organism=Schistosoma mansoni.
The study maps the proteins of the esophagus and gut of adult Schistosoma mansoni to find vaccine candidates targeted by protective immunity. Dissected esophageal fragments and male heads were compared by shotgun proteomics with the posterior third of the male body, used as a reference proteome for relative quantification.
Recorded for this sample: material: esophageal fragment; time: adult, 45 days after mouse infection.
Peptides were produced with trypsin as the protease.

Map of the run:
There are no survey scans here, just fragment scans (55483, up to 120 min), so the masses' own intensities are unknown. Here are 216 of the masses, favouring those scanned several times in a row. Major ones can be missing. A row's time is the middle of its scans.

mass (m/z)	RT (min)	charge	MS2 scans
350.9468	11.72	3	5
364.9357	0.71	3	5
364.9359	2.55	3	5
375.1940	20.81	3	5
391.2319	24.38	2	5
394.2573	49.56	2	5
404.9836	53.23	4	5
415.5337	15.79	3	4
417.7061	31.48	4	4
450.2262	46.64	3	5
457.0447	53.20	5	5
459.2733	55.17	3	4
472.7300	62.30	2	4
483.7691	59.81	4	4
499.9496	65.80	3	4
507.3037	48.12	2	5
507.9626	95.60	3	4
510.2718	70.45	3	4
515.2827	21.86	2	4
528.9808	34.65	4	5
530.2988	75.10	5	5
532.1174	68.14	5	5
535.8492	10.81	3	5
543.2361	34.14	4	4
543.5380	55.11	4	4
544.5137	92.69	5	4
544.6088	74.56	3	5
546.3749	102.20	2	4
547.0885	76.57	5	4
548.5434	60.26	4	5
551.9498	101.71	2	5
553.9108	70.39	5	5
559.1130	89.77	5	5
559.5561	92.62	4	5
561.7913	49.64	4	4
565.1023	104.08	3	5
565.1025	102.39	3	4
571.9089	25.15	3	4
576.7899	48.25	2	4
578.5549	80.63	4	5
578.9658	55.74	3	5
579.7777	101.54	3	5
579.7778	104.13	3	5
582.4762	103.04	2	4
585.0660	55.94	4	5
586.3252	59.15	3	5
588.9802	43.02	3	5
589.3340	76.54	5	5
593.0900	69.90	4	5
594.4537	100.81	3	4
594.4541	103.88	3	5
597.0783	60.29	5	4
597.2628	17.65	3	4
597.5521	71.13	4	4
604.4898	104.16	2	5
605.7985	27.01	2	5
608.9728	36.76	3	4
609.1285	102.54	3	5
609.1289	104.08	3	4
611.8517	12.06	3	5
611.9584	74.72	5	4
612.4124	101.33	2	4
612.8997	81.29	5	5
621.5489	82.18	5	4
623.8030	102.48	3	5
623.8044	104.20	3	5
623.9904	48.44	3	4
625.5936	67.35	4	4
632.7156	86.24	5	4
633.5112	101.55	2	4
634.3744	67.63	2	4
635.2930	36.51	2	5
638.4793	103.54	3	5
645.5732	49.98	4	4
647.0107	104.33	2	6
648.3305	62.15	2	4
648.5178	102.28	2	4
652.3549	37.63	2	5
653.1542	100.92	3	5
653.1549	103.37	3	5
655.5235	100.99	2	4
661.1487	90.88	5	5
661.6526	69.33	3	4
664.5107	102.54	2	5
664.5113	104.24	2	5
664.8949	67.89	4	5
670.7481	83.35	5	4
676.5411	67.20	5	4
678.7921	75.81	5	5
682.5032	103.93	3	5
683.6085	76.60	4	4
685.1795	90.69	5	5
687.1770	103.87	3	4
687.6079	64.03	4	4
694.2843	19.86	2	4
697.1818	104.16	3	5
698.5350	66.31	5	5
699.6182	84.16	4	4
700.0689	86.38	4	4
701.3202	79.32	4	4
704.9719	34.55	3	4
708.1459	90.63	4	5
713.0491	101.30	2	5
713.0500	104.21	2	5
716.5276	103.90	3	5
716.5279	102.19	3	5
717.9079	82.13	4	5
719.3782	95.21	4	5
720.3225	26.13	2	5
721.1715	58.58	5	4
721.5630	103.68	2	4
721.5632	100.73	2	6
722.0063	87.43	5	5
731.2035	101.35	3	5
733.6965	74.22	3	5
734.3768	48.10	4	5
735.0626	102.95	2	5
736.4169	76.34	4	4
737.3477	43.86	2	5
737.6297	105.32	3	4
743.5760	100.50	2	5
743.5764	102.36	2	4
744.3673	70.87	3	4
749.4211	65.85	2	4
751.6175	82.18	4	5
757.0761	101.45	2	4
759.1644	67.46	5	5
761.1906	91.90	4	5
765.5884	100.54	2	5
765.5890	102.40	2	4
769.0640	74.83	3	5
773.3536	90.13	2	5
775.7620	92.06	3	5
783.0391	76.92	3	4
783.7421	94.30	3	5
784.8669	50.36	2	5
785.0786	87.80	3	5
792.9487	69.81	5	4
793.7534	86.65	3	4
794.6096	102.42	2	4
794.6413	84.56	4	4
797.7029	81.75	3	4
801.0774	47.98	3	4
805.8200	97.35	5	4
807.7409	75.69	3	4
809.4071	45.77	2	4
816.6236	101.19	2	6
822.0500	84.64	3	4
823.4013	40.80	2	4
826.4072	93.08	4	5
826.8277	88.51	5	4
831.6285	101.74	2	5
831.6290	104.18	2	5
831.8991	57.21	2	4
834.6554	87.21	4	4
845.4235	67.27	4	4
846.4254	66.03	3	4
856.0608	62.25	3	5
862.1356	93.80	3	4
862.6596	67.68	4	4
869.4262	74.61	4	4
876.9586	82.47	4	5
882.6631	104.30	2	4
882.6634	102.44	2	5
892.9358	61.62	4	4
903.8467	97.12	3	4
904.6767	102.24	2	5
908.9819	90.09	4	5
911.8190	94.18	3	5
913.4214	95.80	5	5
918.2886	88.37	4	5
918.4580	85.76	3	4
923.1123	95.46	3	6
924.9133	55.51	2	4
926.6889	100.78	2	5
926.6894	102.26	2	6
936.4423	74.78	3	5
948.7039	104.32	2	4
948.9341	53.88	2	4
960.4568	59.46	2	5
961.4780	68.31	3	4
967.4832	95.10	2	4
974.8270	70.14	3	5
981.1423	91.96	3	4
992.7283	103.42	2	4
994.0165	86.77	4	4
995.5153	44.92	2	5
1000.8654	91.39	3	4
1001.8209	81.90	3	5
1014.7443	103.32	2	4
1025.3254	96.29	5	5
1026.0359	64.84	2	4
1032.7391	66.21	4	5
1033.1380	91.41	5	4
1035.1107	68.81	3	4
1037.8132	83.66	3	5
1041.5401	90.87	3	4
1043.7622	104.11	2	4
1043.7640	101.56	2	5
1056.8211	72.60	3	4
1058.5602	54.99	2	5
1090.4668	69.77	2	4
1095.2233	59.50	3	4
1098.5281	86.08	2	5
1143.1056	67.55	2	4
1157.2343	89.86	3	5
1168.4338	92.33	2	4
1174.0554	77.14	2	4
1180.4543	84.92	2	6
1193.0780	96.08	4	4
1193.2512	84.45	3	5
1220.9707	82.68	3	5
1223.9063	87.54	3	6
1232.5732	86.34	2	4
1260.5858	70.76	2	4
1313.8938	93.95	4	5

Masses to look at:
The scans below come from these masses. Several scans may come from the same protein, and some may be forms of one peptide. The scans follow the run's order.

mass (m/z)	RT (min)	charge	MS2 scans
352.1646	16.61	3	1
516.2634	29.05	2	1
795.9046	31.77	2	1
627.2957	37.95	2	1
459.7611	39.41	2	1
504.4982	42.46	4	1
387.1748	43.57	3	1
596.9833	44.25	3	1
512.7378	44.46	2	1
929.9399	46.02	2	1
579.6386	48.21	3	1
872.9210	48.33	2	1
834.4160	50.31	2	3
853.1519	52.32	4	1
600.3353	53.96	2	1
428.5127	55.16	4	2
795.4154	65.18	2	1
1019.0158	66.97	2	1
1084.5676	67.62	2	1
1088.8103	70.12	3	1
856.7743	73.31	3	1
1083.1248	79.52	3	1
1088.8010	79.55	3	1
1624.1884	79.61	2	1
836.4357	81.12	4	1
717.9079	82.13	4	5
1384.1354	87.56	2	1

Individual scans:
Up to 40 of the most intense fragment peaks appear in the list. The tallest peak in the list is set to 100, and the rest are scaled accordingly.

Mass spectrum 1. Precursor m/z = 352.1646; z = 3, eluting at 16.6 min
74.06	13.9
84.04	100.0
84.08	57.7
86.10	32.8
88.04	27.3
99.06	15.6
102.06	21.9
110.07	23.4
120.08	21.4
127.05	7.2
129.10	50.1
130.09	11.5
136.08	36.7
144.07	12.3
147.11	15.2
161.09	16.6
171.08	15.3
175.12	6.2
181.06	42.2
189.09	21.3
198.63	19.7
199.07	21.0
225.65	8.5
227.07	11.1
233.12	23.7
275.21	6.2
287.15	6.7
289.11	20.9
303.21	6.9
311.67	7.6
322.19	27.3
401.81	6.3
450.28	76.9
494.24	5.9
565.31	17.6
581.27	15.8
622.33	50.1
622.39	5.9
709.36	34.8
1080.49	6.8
Peptide: EDTSGDFRK (99%)
What each peak is: y1 (147.11), y1^2+ (74.06), y2 (303.21), y3 (450.28), y3^2+ (225.65), y4 (565.31), y5 (622.33), y5^2+ (311.67), y6 (709.36), y1-18 (129.10), y1-17 (130.09), b2-18 (227.07), a1 (102.06), Imm-E-18 (84.04), Imm-K-17 (84.08), Imm-D (88.04), Imm-F (120.08)

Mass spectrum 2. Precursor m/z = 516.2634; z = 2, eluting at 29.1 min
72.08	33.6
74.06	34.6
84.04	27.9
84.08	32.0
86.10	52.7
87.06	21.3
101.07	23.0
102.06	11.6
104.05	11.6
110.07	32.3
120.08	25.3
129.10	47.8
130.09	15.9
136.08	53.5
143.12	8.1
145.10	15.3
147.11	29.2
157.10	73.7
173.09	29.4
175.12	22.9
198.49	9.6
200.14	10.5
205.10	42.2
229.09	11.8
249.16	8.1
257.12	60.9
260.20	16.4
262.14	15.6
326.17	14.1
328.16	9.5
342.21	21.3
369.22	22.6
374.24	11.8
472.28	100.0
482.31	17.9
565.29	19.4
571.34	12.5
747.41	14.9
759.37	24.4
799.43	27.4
Peptide: TMNNVPLDK (99%)
What each peak is: y1 (147.11), y2 (262.14), y4 (472.28), y5 (571.34), y7 (799.43), y1-18 (129.10), y1-17 (130.09), a1 (74.06), a2 (205.10), internal-PLD (326.17), internal-NNV (328.16), Imm-V (72.08), Imm-K-17 (84.08), Imm-L/I (86.10), Imm-N (87.06), Imm-M (104.05)

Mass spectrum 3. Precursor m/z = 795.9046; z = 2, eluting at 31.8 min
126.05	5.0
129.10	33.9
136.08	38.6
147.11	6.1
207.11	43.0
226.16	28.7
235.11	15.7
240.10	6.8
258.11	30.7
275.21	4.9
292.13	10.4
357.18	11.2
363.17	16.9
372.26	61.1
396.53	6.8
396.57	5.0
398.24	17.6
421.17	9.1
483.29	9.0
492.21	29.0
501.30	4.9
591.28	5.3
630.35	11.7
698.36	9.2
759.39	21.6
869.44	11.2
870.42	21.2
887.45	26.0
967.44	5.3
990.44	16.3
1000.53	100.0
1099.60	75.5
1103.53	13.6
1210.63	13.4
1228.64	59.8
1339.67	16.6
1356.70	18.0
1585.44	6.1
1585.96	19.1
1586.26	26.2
Peptide: AYQEVLQEEEPKK (99%)
What each peak is: y1 (147.11), y2 (275.21), y3 (372.26), y4 (501.30), y5 (630.35), y6 (759.39), y7 (887.45), y8 (1000.53), y9 (1099.60), y10 (1228.64), y11 (1356.70), b2 (235.11), b3 (363.17), b4 (492.21), b5 (591.28), y1-18 (129.10), y4-18 (483.29), y7-18 (869.44), y7-17 (870.42), y10-18 (1210.63), y11-17 (1339.67), a2 (207.11), internal-PK (226.16), internal-QE-18 (240.10), internal-QE (258.11), internal-YQ (292.13), internal-QEV (357.18), internal-YQE (421.17), Imm-Y (136.08)

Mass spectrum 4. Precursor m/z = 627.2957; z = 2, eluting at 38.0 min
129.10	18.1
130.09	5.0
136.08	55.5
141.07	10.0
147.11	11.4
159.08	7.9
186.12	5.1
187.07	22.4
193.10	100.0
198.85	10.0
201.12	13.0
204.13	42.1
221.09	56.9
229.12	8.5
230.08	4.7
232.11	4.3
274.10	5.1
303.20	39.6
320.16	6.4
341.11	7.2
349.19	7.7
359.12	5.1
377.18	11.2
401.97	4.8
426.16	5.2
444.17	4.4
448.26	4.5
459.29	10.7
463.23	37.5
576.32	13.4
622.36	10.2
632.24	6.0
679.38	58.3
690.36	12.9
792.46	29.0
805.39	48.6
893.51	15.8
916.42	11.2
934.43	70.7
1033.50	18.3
Peptide: GYVEDNIC[+57.0215]VGK (99%)
What each peak is: y1 (147.11), y2 (204.13), y3 (303.20), y4 (463.23), y5 (576.32), y6 (690.36), y7 (805.39), y8 (934.43), y9 (1033.50), b2 (221.09), b3 (320.16), y1-18 (129.10), y1-17 (130.09), y2-18 (186.12), y8-18 (916.42), a2 (193.10), internal-VE-28 (201.12), internal-VE (229.12), internal-DN (230.08), internal-EDN-18 (341.11), internal-EDN (359.12), Imm-Y (136.08)
Probably co-isolated: ADSSTIGYGVVGK, 2+, precursor 627.32. Ions: b2 (187.07), b3 (274.10), y5 (459.29), y6 (622.36), y7 (679.38), y8 (792.46), y9 (893.51)

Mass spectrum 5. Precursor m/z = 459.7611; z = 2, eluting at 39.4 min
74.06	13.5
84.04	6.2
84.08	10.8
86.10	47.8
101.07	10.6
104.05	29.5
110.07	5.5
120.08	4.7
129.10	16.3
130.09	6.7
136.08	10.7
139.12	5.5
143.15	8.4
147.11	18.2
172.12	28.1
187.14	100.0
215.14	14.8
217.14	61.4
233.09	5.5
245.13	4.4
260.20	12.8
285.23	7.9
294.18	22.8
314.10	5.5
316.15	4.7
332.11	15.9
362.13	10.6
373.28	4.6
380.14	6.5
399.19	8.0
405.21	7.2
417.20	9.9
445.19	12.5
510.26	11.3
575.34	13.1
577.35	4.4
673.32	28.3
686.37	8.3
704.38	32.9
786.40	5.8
Peptide: TLESDIIK (99%)
What each peak is: y1 (147.11), y2 (260.20), y3 (373.28), y5 (575.34), y6 (704.38), b2 (215.14), y1-18 (129.10), y1-17 (130.09), y6-18 (686.37), a1 (74.06), a2 (187.14), internal-ESD-18 (314.10), internal-SDI (316.15), internal-ESD (332.11), internal-LESD (445.19), Imm-E-18 (84.04), Imm-K-17 (84.08), Imm-L/I (86.10)

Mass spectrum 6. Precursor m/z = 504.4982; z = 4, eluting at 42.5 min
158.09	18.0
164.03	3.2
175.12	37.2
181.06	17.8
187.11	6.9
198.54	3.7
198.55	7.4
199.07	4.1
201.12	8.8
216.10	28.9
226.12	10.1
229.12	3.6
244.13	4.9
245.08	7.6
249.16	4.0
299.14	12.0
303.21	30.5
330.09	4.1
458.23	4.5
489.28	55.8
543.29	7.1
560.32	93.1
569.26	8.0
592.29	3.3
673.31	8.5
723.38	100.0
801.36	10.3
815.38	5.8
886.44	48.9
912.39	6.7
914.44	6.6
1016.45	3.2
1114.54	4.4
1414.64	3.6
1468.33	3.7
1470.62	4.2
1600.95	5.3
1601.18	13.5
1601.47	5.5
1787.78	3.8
Peptide: SQVDKDVEDLYYAGEKR (99%)
What each peak is: y1 (175.12), y2 (303.21), y4 (489.28), y5 (560.32), y6 (723.38), y7 (886.44), b2 (216.10), b6 (673.31), b9 (1016.45), y1-17 (158.09), y5-17 (543.29), b2-17 (199.07), internal-VE-28 (201.12), internal-VE (229.12), internal-DK (244.13), internal-ED (245.08), internal-VDKD (458.23)

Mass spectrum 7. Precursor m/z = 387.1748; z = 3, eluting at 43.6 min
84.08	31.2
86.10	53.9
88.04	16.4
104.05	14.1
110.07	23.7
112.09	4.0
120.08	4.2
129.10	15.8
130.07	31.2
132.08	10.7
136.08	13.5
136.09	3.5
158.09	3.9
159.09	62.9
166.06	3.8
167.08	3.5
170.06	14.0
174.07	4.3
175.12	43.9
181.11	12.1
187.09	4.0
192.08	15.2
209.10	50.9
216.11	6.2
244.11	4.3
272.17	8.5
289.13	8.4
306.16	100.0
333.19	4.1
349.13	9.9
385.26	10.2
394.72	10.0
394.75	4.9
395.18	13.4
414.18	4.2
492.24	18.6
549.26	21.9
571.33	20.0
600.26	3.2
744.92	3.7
Peptide: AHWTDGWMR (99%)
What each peak is: y1 (175.12), y2 (306.16), y3 (492.24), y4 (549.26), b2 (209.10), b3 (395.18), y1-17 (158.09), y2-17 (289.13), a2 (181.11), internal-GW-28 (216.11), internal-GW (244.11), Imm-D (88.04), Imm-M (104.05), Imm-H (110.07), Imm-R-17 (112.09), Imm-W (159.09)

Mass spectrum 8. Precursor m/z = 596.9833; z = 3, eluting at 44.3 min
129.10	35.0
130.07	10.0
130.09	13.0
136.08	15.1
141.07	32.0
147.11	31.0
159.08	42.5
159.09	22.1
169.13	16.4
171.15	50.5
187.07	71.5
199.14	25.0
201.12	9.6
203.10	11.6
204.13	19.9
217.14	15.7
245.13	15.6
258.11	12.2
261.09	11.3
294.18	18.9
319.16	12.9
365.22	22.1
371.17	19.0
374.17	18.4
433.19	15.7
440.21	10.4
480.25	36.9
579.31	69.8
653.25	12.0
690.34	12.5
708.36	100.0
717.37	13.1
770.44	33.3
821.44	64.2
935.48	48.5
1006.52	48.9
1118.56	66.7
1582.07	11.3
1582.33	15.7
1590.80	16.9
Peptide: VVLMEVPSRQELC[+57.0215]TK (60%)
What each peak is: y1 (147.11), y9 (1118.56), y13 (1590.80), b2 (199.14), y1-18 (129.10), y1-17 (130.09), a2 (171.15)

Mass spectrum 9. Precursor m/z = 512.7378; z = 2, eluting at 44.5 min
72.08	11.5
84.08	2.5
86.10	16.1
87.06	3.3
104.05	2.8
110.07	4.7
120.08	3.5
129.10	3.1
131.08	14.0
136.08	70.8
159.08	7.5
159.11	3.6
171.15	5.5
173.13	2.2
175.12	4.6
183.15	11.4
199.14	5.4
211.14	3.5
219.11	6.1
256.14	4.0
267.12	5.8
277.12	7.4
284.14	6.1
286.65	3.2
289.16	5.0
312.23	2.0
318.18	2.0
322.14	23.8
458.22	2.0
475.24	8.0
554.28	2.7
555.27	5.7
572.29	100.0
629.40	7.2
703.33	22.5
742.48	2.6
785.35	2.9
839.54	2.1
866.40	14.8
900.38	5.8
Peptide: SAYMPWGGR (99%)
What each peak is: y1 (175.12), y3 (289.16), y4 (475.24), y5 (572.29), y5^2+ (286.65), y6 (703.33), y7 (866.40), b2 (159.08), b3 (322.14), y4-17 (458.22), y5-17 (555.27), a2 (131.08), internal-PW-28 (256.14), internal-PW (284.14), Imm-M (104.05), Imm-Y (136.08)

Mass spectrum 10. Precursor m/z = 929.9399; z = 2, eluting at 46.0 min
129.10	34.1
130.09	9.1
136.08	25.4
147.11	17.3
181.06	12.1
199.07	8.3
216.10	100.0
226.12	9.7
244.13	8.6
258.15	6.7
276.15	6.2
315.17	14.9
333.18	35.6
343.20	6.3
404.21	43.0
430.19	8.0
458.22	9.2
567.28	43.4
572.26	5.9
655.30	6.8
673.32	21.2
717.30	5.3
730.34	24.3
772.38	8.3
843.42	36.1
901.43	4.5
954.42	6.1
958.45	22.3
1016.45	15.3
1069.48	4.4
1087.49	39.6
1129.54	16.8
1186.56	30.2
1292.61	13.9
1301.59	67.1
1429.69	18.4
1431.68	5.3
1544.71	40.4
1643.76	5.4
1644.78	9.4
Relative to scan 6, the neutral mass is about 156.10 Da lighter. Recurring here: scan 6's b2, b6 and b9. Moved by the same mass: scan 6's y2 to 147.11 (y1 here), y4 to 333.18 (y3 here), y5 to 404.21 (y4 here), y6 to 567.28 (y5 here), y7 to 730.34 (y6 here).
Peptide: SQVDKDVEDLYYAGEK (99%)
What each peak is: y1 (147.11), y2 (276.15), y3 (333.18), y4 (404.21), y5 (567.28), y6 (730.34), y7 (843.42), y8 (958.45), y9 (1087.49), y10 (1186.56), y11 (1301.59), y12 (1429.69), y13 (1544.71), b2 (216.10), b3 (315.17), b4 (430.19), b6 (673.32), b7 (772.38), b8 (901.43), b9 (1016.45), b10 (1129.54), b11 (1292.61), y1-18 (129.10), y1-17 (130.09), y2-18 (258.15), y9-18 (1069.48), b2-17 (199.07), b6-18 (655.30), internal-DK (244.13), internal-VDK (343.20), internal-VDKD (458.22), Imm-Y (136.08)

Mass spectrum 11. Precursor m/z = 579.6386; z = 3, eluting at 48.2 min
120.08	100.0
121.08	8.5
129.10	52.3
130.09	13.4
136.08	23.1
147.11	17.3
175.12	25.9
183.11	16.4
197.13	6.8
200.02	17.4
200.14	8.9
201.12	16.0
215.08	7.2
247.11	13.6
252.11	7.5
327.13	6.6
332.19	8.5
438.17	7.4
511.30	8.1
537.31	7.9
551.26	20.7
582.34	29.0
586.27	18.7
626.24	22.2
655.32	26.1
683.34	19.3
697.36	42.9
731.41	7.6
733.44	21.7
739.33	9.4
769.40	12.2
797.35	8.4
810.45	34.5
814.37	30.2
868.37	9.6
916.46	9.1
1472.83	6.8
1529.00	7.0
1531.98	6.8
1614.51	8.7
Peptide: DLKPDNMLLDAGGHLK (90%)
What each peak is: y1 (147.11), y5 (511.30), y6 (582.34), y7 (697.36), y8 (810.45), b6 (683.34), b7 (814.37), y1-18 (129.10), y1-17 (130.09), b7-17 (797.35), a2 (201.12), internal-GGH (252.11), internal-PDN (327.13)

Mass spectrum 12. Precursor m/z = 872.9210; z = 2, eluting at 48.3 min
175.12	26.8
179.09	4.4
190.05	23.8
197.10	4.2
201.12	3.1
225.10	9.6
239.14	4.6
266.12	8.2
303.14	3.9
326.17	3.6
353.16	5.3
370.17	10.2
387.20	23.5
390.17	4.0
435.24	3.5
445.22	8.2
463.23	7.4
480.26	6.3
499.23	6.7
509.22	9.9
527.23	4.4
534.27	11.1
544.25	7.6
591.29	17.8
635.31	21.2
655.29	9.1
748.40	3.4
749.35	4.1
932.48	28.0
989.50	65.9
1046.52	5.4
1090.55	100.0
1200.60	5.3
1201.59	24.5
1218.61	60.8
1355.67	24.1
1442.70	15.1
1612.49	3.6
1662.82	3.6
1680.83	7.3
Peptide: [+42.0106]-M[+15.9949]ISHQTGPSITFPDR (99%)
What each peak is: y1 (175.12), y3 (387.20), y4 (534.27), y5 (635.31), y6 (748.40), y8 (932.48), y9 (989.50), y10 (1090.55), y11 (1218.61), y12 (1355.67), y13 (1442.70), b1 (190.05), b2 (303.14), b3 (390.17), b4 (527.23), b5 (655.29), y3-17 (370.17), y11-18 (1200.60), y11-17 (1201.59), b2-64 (239.14), b3-64 (326.17), b4-64 (463.23), b4-18 (509.22), b5-64 (591.29), b7-64 (749.35), b10-64 (1046.52), a4 (499.23), internal-SH-28 (197.10), internal-IS (201.12), internal-SH (225.10), internal-HQ (266.12), internal-SHQ (353.16)

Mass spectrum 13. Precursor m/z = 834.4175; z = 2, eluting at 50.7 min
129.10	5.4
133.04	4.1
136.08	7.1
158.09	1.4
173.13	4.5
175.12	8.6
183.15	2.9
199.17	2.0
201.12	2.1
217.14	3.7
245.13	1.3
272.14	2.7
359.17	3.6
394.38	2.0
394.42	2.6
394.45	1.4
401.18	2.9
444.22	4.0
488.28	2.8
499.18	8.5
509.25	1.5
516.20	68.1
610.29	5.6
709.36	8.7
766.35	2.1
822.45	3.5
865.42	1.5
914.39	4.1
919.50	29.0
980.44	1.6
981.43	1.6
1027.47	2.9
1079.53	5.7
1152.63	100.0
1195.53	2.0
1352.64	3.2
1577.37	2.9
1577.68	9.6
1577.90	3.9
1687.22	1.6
Peptide: RDEDPPELVEEAIR (90%)
What each peak is: y1 (175.12), y4 (488.28), y10 (1152.63), b2 (272.14), b3 (401.18), b4 (516.20), y1-17 (158.09), b4-17 (499.18)

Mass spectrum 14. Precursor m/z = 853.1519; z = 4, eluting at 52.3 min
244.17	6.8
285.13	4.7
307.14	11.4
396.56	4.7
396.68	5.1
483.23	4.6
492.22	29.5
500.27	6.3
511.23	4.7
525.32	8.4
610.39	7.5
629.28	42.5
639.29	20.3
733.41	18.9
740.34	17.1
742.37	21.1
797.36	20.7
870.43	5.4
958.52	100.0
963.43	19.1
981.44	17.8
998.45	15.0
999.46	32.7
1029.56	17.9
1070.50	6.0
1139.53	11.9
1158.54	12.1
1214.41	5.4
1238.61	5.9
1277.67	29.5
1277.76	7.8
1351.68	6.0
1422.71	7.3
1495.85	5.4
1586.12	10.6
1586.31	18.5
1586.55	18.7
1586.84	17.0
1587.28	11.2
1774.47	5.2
Peptide: [+42.0106]-MISHQTGPSITFPDRISAENDAEQLHNAC[+57.0215]K (90%)
What each peak is: y2 (307.14), y4 (492.22), y5 (629.28), y6 (742.37), y7 (870.43), y8 (999.46), y9 (1070.50), y20^2+ (1158.54), b4 (511.23), b5 (639.29), b6 (740.34), b7 (797.36), b9 (981.44), b9-18 (963.43)

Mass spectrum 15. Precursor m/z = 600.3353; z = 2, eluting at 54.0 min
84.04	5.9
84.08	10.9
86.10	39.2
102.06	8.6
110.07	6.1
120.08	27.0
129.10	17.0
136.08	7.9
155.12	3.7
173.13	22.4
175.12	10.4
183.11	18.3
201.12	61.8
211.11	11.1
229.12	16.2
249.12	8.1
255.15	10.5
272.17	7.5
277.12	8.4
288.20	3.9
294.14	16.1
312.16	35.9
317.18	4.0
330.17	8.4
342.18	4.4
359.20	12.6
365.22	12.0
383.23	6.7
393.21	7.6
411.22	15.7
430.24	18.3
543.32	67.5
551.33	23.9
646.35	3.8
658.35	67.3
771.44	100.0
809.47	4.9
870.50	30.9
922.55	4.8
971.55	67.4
Peptide: EVTVLDLASPR (99%)
What each peak is: y1 (175.12), y2 (272.17), y3 (359.20), y4 (430.24), y5 (543.32), y6 (658.35), y7 (771.44), y8 (870.50), y9 (971.55), b2 (229.12), b3 (330.17), y2-17 (255.15), y3-17 (342.18), b2-18 (211.11), b3-18 (312.16), b4-18 (411.22), a1 (102.06), a2 (201.12), Imm-E-18 (84.04), Imm-L/I (86.10)

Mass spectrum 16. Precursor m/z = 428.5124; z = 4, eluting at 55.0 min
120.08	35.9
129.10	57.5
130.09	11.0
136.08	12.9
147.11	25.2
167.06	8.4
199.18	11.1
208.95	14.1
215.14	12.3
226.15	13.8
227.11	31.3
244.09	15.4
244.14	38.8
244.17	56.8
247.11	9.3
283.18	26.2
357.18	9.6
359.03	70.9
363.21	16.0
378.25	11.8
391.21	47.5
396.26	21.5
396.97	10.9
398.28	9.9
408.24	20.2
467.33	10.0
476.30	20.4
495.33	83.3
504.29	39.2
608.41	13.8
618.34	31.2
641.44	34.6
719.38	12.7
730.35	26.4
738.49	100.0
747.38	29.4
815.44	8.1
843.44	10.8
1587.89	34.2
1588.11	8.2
Peptide: SRFINEILPGKLVPK (99%)
What each peak is: y1 (147.11), y2 (244.17), y6 (641.44), y7 (738.49), b2 (244.14), b3 (391.21), b4 (504.29), b5 (618.34), b6 (747.38), y1-18 (129.10), y1-17 (130.09), y2-18 (226.15), b2-17 (227.11), b6-17 (730.35), b7-17 (843.44), a3 (363.21), a4 (476.30), a6 (719.38), internal-NE (244.09), internal-PGK (283.18), internal-INE (357.18), internal-LPGK (396.26), internal-GKLV (398.28), internal-PGKLV (495.33), Imm-F (120.08)

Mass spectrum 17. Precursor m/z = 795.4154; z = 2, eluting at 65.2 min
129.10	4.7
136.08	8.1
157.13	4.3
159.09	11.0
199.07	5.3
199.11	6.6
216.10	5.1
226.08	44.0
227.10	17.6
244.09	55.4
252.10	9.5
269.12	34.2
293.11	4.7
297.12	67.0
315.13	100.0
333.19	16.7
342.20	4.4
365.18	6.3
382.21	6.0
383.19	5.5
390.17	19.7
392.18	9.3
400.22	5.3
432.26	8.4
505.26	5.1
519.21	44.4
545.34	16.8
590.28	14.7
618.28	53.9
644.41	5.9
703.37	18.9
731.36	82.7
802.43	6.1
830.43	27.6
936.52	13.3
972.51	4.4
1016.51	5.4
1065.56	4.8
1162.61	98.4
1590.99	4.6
Peptide: ENAIPEYEVLVWK (99%)
What each peak is: y2 (333.19), y3 (432.26), y4 (545.34), y5 (644.41), y7 (936.52), y8 (1065.56), y9 (1162.61), b2 (244.09), b3 (315.13), y1-18 (129.10), b2-18 (226.08), b3-18 (297.12), a2 (216.10), internal-PE-28 (199.11), internal-PE (227.10), internal-EY (293.11), internal-EVL (342.20), internal-PEY (390.17), internal-YEV (392.18), internal-YEVL (505.26), internal-PEYE (519.21), internal-PEYEV (618.28), internal-PEYEVL (731.36), Imm-Y (136.08), Imm-W (159.09)

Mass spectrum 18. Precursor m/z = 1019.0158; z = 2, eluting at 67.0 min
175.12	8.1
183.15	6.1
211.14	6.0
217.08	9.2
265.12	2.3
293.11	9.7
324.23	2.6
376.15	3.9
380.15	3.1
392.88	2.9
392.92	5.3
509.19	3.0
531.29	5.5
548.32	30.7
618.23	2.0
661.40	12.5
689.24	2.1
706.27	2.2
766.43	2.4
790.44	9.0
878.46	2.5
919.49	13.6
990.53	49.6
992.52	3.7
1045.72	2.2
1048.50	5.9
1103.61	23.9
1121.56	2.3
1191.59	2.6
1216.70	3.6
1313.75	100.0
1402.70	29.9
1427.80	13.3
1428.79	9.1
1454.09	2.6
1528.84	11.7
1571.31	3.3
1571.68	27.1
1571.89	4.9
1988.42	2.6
Peptide: SEYETNPLLAEEIPLYR (99%)
What each peak is: y1 (175.12), y4 (548.32), y5 (661.40), y6 (790.44), y7 (919.49), y8 (990.53), y9 (1103.61), y10 (1216.70), y11 (1313.75), y12 (1427.80), y13 (1528.84), b2 (217.08), b3 (380.15), b4 (509.19), y4-17 (531.29), b6-18 (706.27), internal-PL-28 (183.15), internal-PL (211.14), internal-EY-28 (265.12), internal-EY (293.11), internal-PLL (324.23)

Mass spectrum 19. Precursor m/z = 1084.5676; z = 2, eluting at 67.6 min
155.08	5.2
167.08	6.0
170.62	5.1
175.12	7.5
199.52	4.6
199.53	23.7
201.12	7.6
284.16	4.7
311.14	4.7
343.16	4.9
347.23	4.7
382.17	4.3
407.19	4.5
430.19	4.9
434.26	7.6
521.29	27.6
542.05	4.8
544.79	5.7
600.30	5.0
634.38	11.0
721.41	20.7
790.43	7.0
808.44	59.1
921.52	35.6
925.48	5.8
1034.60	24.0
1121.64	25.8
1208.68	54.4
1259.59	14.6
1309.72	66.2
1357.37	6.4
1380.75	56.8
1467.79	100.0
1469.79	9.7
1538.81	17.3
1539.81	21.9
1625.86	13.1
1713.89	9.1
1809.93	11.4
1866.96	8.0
Peptide: TSLGPSSASATSSLLSSLSSSIK (99%)
What each peak is: y3 (347.23), y4 (434.26), y5 (521.29), y6 (634.38), y7 (721.41), y8 (808.44), y9 (921.52), y10 (1034.60), y11 (1121.64), y12 (1208.68), y13 (1309.72), y14 (1380.75), y15 (1467.79), y16 (1538.81), y17 (1625.86), y19 (1809.93), y20 (1866.96), y8-18 (790.43), y20-17^2+ (925.48), b3-18 (284.16), internal-GP (155.08), internal-SL (201.12), internal-PSSA (343.16), internal-PSSAS (430.19), y16 13C (1539.81)

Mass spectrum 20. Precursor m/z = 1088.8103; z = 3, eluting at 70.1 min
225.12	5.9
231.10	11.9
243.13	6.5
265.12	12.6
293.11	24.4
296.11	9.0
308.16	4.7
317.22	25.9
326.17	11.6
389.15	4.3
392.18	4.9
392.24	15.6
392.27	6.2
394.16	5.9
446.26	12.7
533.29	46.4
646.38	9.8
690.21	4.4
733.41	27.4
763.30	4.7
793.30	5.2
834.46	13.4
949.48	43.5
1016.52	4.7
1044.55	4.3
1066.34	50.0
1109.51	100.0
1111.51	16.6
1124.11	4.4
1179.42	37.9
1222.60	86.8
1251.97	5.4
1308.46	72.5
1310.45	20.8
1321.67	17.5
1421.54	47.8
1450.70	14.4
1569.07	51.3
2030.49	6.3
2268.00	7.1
Peptide: C[+57.0215]YC[+57.0215]SHGGDEIELTEYEVLC[+57.0215]DTSLSELGK (99%)
What each peak is: y3 (317.22), y4 (446.26), y5 (533.29), y6 (646.38), y7 (733.41), y8 (834.46), y9 (949.48), y10 (1109.51), y11 (1222.60), y12 (1321.67), y13 (1450.70), b9 (1066.34), b10 (1179.42), b11 (1308.46), b12 (1421.54), b5-18 (690.21), a2 (296.11), internal-TE (231.10), internal-EI (243.13), internal-EY-28 (265.12), internal-EY (293.11), internal-LC[+57.0215]D (389.15), internal-YEV (392.18), internal-TEY (394.16)

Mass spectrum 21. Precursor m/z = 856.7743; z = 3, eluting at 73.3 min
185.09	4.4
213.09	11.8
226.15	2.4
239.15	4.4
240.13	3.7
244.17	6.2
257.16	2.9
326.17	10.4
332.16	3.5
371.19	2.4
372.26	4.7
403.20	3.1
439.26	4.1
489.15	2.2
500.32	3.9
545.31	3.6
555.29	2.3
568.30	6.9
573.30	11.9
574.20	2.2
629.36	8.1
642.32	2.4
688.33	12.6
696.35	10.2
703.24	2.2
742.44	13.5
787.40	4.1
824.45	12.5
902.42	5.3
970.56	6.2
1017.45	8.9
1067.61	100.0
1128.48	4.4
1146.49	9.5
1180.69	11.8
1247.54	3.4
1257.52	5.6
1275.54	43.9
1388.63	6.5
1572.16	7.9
Peptide: PSFAGLDVDDEEIIPDILEQKPK (99%)
What each peak is: y2 (244.17), y3 (372.26), y4 (500.32), y5 (629.36), y6 (742.44), y8 (970.56), y9 (1067.61), y10 (1180.69), b2 (185.09), b3 (332.16), b4 (403.20), b6 (573.30), b7 (688.33), b8 (787.40), b9 (902.42), b10 (1017.45), b11 (1146.49), b12 (1275.54), b13 (1388.63), y2-18 (226.15), b6-18 (555.29), b11-18 (1128.48), b12-18 (1257.52), a6 (545.31), a12 (1247.54), internal-PD (213.09), internal-QK (257.16), internal-IPD (326.17), internal-LEQ (371.19), internal-IIPD (439.26), internal-DDEE (489.15), internal-PDILE (568.30), internal-PDILEQ (696.35)

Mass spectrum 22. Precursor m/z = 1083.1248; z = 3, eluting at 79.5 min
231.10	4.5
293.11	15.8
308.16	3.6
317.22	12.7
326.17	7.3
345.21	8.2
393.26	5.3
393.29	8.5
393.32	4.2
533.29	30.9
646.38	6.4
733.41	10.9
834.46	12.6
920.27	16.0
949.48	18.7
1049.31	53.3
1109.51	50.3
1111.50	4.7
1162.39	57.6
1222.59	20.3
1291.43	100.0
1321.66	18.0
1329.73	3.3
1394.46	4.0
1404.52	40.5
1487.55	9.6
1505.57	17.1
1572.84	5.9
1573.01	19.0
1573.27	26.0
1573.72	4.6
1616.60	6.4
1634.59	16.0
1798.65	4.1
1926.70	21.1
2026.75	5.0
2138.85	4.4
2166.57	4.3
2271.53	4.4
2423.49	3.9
Against scan 20, the neutral mass is about 17.06 Da lighter. The peaks in common include scan 20's y5, y6, y7, y8, y9, y10, y11 and y12.
Peptide: C[+39.9949]YC[+57.0215]SHGGDEIELTEYEVLC[+57.0215]DTSLSELGK (70%)
What each peak is: y3 (317.22), y5 (533.29), y6 (646.38), y7 (733.41), y8 (834.46), y9 (949.48), y10 (1109.51), y11 (1222.59), y12 (1321.66), b8 (920.27), b9 (1049.31), b10 (1162.39), b11 (1291.43), b12 (1404.52), b13 (1505.57), b14 (1634.59), b16 (1926.70), b18 (2138.85), b13-18 (1487.55), b14-18 (1616.60), internal-TE (231.10), internal-EY (293.11)

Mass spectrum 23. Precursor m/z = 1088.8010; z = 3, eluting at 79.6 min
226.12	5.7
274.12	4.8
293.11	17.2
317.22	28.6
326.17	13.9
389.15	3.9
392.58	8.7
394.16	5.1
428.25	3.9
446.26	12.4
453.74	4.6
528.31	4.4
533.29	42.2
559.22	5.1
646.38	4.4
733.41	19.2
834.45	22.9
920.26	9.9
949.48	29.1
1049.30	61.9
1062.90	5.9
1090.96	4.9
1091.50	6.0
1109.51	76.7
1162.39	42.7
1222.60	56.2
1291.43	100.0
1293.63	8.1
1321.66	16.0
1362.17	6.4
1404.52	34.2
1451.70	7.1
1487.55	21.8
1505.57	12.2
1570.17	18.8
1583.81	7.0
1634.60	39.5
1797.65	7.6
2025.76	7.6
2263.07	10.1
The same precursor as scan 20, but 9 min later. Recurring here: scan 20's y5, y6, y7, y8, y9, y10, y11 and y12.
Peptide: C[+57.0215]YC[+57.0215]SHGGDEIELTEYEVLC[+57.0215]DTSLSELGK (90%)
What each peak is: y3 (317.22), y4 (446.26), y5 (533.29), y6 (646.38), y7 (733.41), y8 (834.45), y9 (949.48), y10 (1109.51), y11 (1222.60), y12 (1321.66), y4-18 (428.25), y10-18 (1091.50), internal-LC[+57.0215]D (389.15), internal-TEY (394.16)

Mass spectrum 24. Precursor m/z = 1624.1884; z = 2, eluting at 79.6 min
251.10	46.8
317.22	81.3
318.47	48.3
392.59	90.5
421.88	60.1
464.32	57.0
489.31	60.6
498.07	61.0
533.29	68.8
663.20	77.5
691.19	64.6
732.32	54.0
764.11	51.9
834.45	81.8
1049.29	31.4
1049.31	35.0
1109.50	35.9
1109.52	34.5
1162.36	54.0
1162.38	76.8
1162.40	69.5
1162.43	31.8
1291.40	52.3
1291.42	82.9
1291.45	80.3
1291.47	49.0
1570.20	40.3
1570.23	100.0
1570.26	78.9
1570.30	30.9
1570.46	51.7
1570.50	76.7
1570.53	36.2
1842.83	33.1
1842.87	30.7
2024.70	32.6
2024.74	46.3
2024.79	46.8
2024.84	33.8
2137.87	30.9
Peptide: C[+39.9949]YC[+57.0215]SHGGDEIELTEYEVLC[+57.0215]DTSLSELGK (35%)
What each peak is: y3 (317.22), y5 (533.29), y8 (834.45), y10 (1109.52), b5 (691.19), b9 (1049.31), b10 (1162.38), b11 (1291.45), a5 (663.20)

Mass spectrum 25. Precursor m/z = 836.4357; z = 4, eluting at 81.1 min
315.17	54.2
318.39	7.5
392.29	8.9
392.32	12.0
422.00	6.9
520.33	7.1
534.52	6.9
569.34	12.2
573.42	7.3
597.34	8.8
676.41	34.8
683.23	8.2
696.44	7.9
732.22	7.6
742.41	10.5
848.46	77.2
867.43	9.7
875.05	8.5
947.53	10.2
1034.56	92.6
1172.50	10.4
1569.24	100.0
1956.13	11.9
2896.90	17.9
Peptide: SVQIPLSWIPQSNGNYPENAISVGDGVFVVR (60%)
What each peak is: y4 (520.33), y6 (676.41), y8 (848.46), y9 (947.53), y10 (1034.56), b3 (315.17), internal-PLSWI (597.34)

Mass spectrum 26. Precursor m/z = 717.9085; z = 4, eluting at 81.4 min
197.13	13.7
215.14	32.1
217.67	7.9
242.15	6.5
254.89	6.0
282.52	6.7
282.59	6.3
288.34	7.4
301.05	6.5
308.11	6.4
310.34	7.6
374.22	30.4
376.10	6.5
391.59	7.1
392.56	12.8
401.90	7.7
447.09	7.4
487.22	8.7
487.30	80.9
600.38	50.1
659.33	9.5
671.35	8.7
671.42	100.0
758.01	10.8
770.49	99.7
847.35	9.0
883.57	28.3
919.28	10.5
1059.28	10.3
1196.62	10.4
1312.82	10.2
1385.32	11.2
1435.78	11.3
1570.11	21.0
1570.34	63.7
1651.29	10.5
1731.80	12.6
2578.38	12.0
Peptide: TLESDIIKETKPPYEQLLVALLQAR (90%)
What each peak is: y3 (374.22), y4 (487.30), y5 (600.38), y6 (671.42), y7 (770.49), y8 (883.57), b2 (215.14), b6 (659.33), b2-18 (197.13), b13-17 (1435.78), internal-QL (242.15), internal-PPYE (487.22)

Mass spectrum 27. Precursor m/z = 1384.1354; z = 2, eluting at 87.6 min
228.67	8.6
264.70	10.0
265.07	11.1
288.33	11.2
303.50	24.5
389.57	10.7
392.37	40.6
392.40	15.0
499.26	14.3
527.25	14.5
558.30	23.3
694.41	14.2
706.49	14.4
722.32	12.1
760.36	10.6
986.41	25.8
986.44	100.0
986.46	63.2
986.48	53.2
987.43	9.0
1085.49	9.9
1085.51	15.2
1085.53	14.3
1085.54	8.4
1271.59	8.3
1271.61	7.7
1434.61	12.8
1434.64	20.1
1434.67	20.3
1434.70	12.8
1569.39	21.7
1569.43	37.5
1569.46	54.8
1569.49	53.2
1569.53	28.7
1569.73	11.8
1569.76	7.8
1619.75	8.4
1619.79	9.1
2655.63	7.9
Peptide: DFSWSPSDNILAYWVPESDNTPAR (90%)
What each peak is: y5 (558.30), y7 (760.36), y9 (986.46), y10 (1085.53), y11 (1271.59), y12 (1434.67)

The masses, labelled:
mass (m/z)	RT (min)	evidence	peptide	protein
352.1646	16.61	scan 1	EDTSGDFRK	Annexin B2 (C3VEV0)
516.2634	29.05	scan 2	TMNNVPLDK	Eukaryotic translation initiation factor 3 subunit B (A0A3Q0KGE3)
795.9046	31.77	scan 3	AYQEVLQEEEPKK	Annexin B2 (C3VEV0)
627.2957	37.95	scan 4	GYVEDNIC[+57.0215]VGK	DUF3421 domain-containing protein (G4LX94)
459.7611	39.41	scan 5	TLESDIIK	Annexin B2 (C3VEV0)
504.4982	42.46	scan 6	SQVDKDVEDLYYAGEKR	Annexin B2 (C3VEV0)
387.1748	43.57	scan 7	AHWTDGWMR	Eukaryotic translation initiation factor 3 subunit B (A0A3Q0KGE3)
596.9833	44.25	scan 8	VVLMEVPSRQELC[+57.0215]TK (uncertain)	Eukaryotic translation initiation factor 3 subunit B (A0A3Q0KGE3), if the peptide is right
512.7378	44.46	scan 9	SAYMPWGGR	DUF3421 domain-containing protein (G4LX94)
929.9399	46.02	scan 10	SQVDKDVEDLYYAGEK	Annexin B2 (C3VEV0)
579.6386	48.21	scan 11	DLKPDNMLLDAGGHLK	non-specific serine/threonine protein kinase (A0A3Q0KN50)
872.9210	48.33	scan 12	[+42.0106]-M[+15.9949]ISHQTGPSITFPDR	Annexin B2 (C3VEV0)
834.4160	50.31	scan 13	RDEDPPELVEEAIR	Annexin B2 (C3VEV0)
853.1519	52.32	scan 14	[+42.0106]-MISHQTGPSITFPDRISAENDAEQLHNAC[+57.0215]K	Annexin B2 (C3VEV0)
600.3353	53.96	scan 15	EVTVLDLASPR	Eukaryotic translation initiation factor 3 subunit B (A0A3Q0KGE3)
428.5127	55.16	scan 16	SRFINEILPGKLVPK	DUF3421 domain-containing protein (G4LX94)
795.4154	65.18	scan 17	ENAIPEYEVLVWK	DUF3421 domain-containing protein (G4LX94)
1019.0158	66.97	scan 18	SEYETNPLLAEEIPLYR	non-specific serine/threonine protein kinase (A0A3Q0KN50)
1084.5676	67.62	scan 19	TSLGPSSASATSSLLSSLSSSIK	non-specific serine/threonine protein kinase (A0A3Q0KN50)
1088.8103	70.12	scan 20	C[+57.0215]YC[+57.0215]SHGGDEIELTEYEVLC[+57.0215]DTSLSELGK	DUF3421 domain-containing protein (G4LX94)
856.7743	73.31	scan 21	PSFAGLDVDDEEIIPDILEQKPK	Eukaryotic translation initiation factor 3 subunit B (A0A3Q0KGE3)
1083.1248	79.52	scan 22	C[+39.9949]YC[+57.0215]SHGGDEIELTEYEVLC[+57.0215]DTSLSELGK (uncertain)	DUF3421 domain-containing protein (G4LX94), if the peptide is right
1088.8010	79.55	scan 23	C[+57.0215]YC[+57.0215]SHGGDEIELTEYEVLC[+57.0215]DTSLSELGK	DUF3421 domain-containing protein (G4LX94)
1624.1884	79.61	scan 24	C[+39.9949]YC[+57.0215]SHGGDEIELTEYEVLC[+57.0215]DTSLSELGK (only a guess)	DUF3421 domain-containing protein (G4LX94), if the peptide is right
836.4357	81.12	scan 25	SVQIPLSWIPQSNGNYPENAISVGDGVFVVR (uncertain)	DUF3421 domain-containing protein (G4LX94), if the peptide is right
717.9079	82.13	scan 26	TLESDIIKETKPPYEQLLVALLQAR	Annexin B2 (C3VEV0)
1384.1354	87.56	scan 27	DFSWSPSDNILAYWVPESDNTPAR	Eukaryotic translation initiation factor 3 subunit B (A0A3Q0KGE3)

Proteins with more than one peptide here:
- Scans 1, 3, 5, 6, 10, 12, 13, 14 and 26: 9 peptides of Annexin B2 (C3VEV0). These scans cover residues 1-30, 125-137, 142-180, 191-207 and 324-332 of its 340 residues.
- Scans 2, 7, 15, 21 and 27: 5 peptides of Eukaryotic translation initiation factor 3 subunit B (A0A3Q0KGE3). These scans cover residues 2-24, 96-104, 180-188, 315-338 and 458-468 of its 671 residues. Scan 8 may belong here too.
- Scans 4, 9, 16, 17, 20 and 23: 5 peptides of DUF3421 domain-containing protein (G4LX94). These scans cover residues 38-52, 56-83, 116-126 and 133-154 of its 156 residues. Scans 22, 24 and 25 may belong here too.
- Scans 11, 18 and 19: 3 peptides of non-specific serine/threonine protein kinase (A0A3Q0KN50). These scans cover residues 196-211, 836-858 and 1055-1071 of its 1436 residues.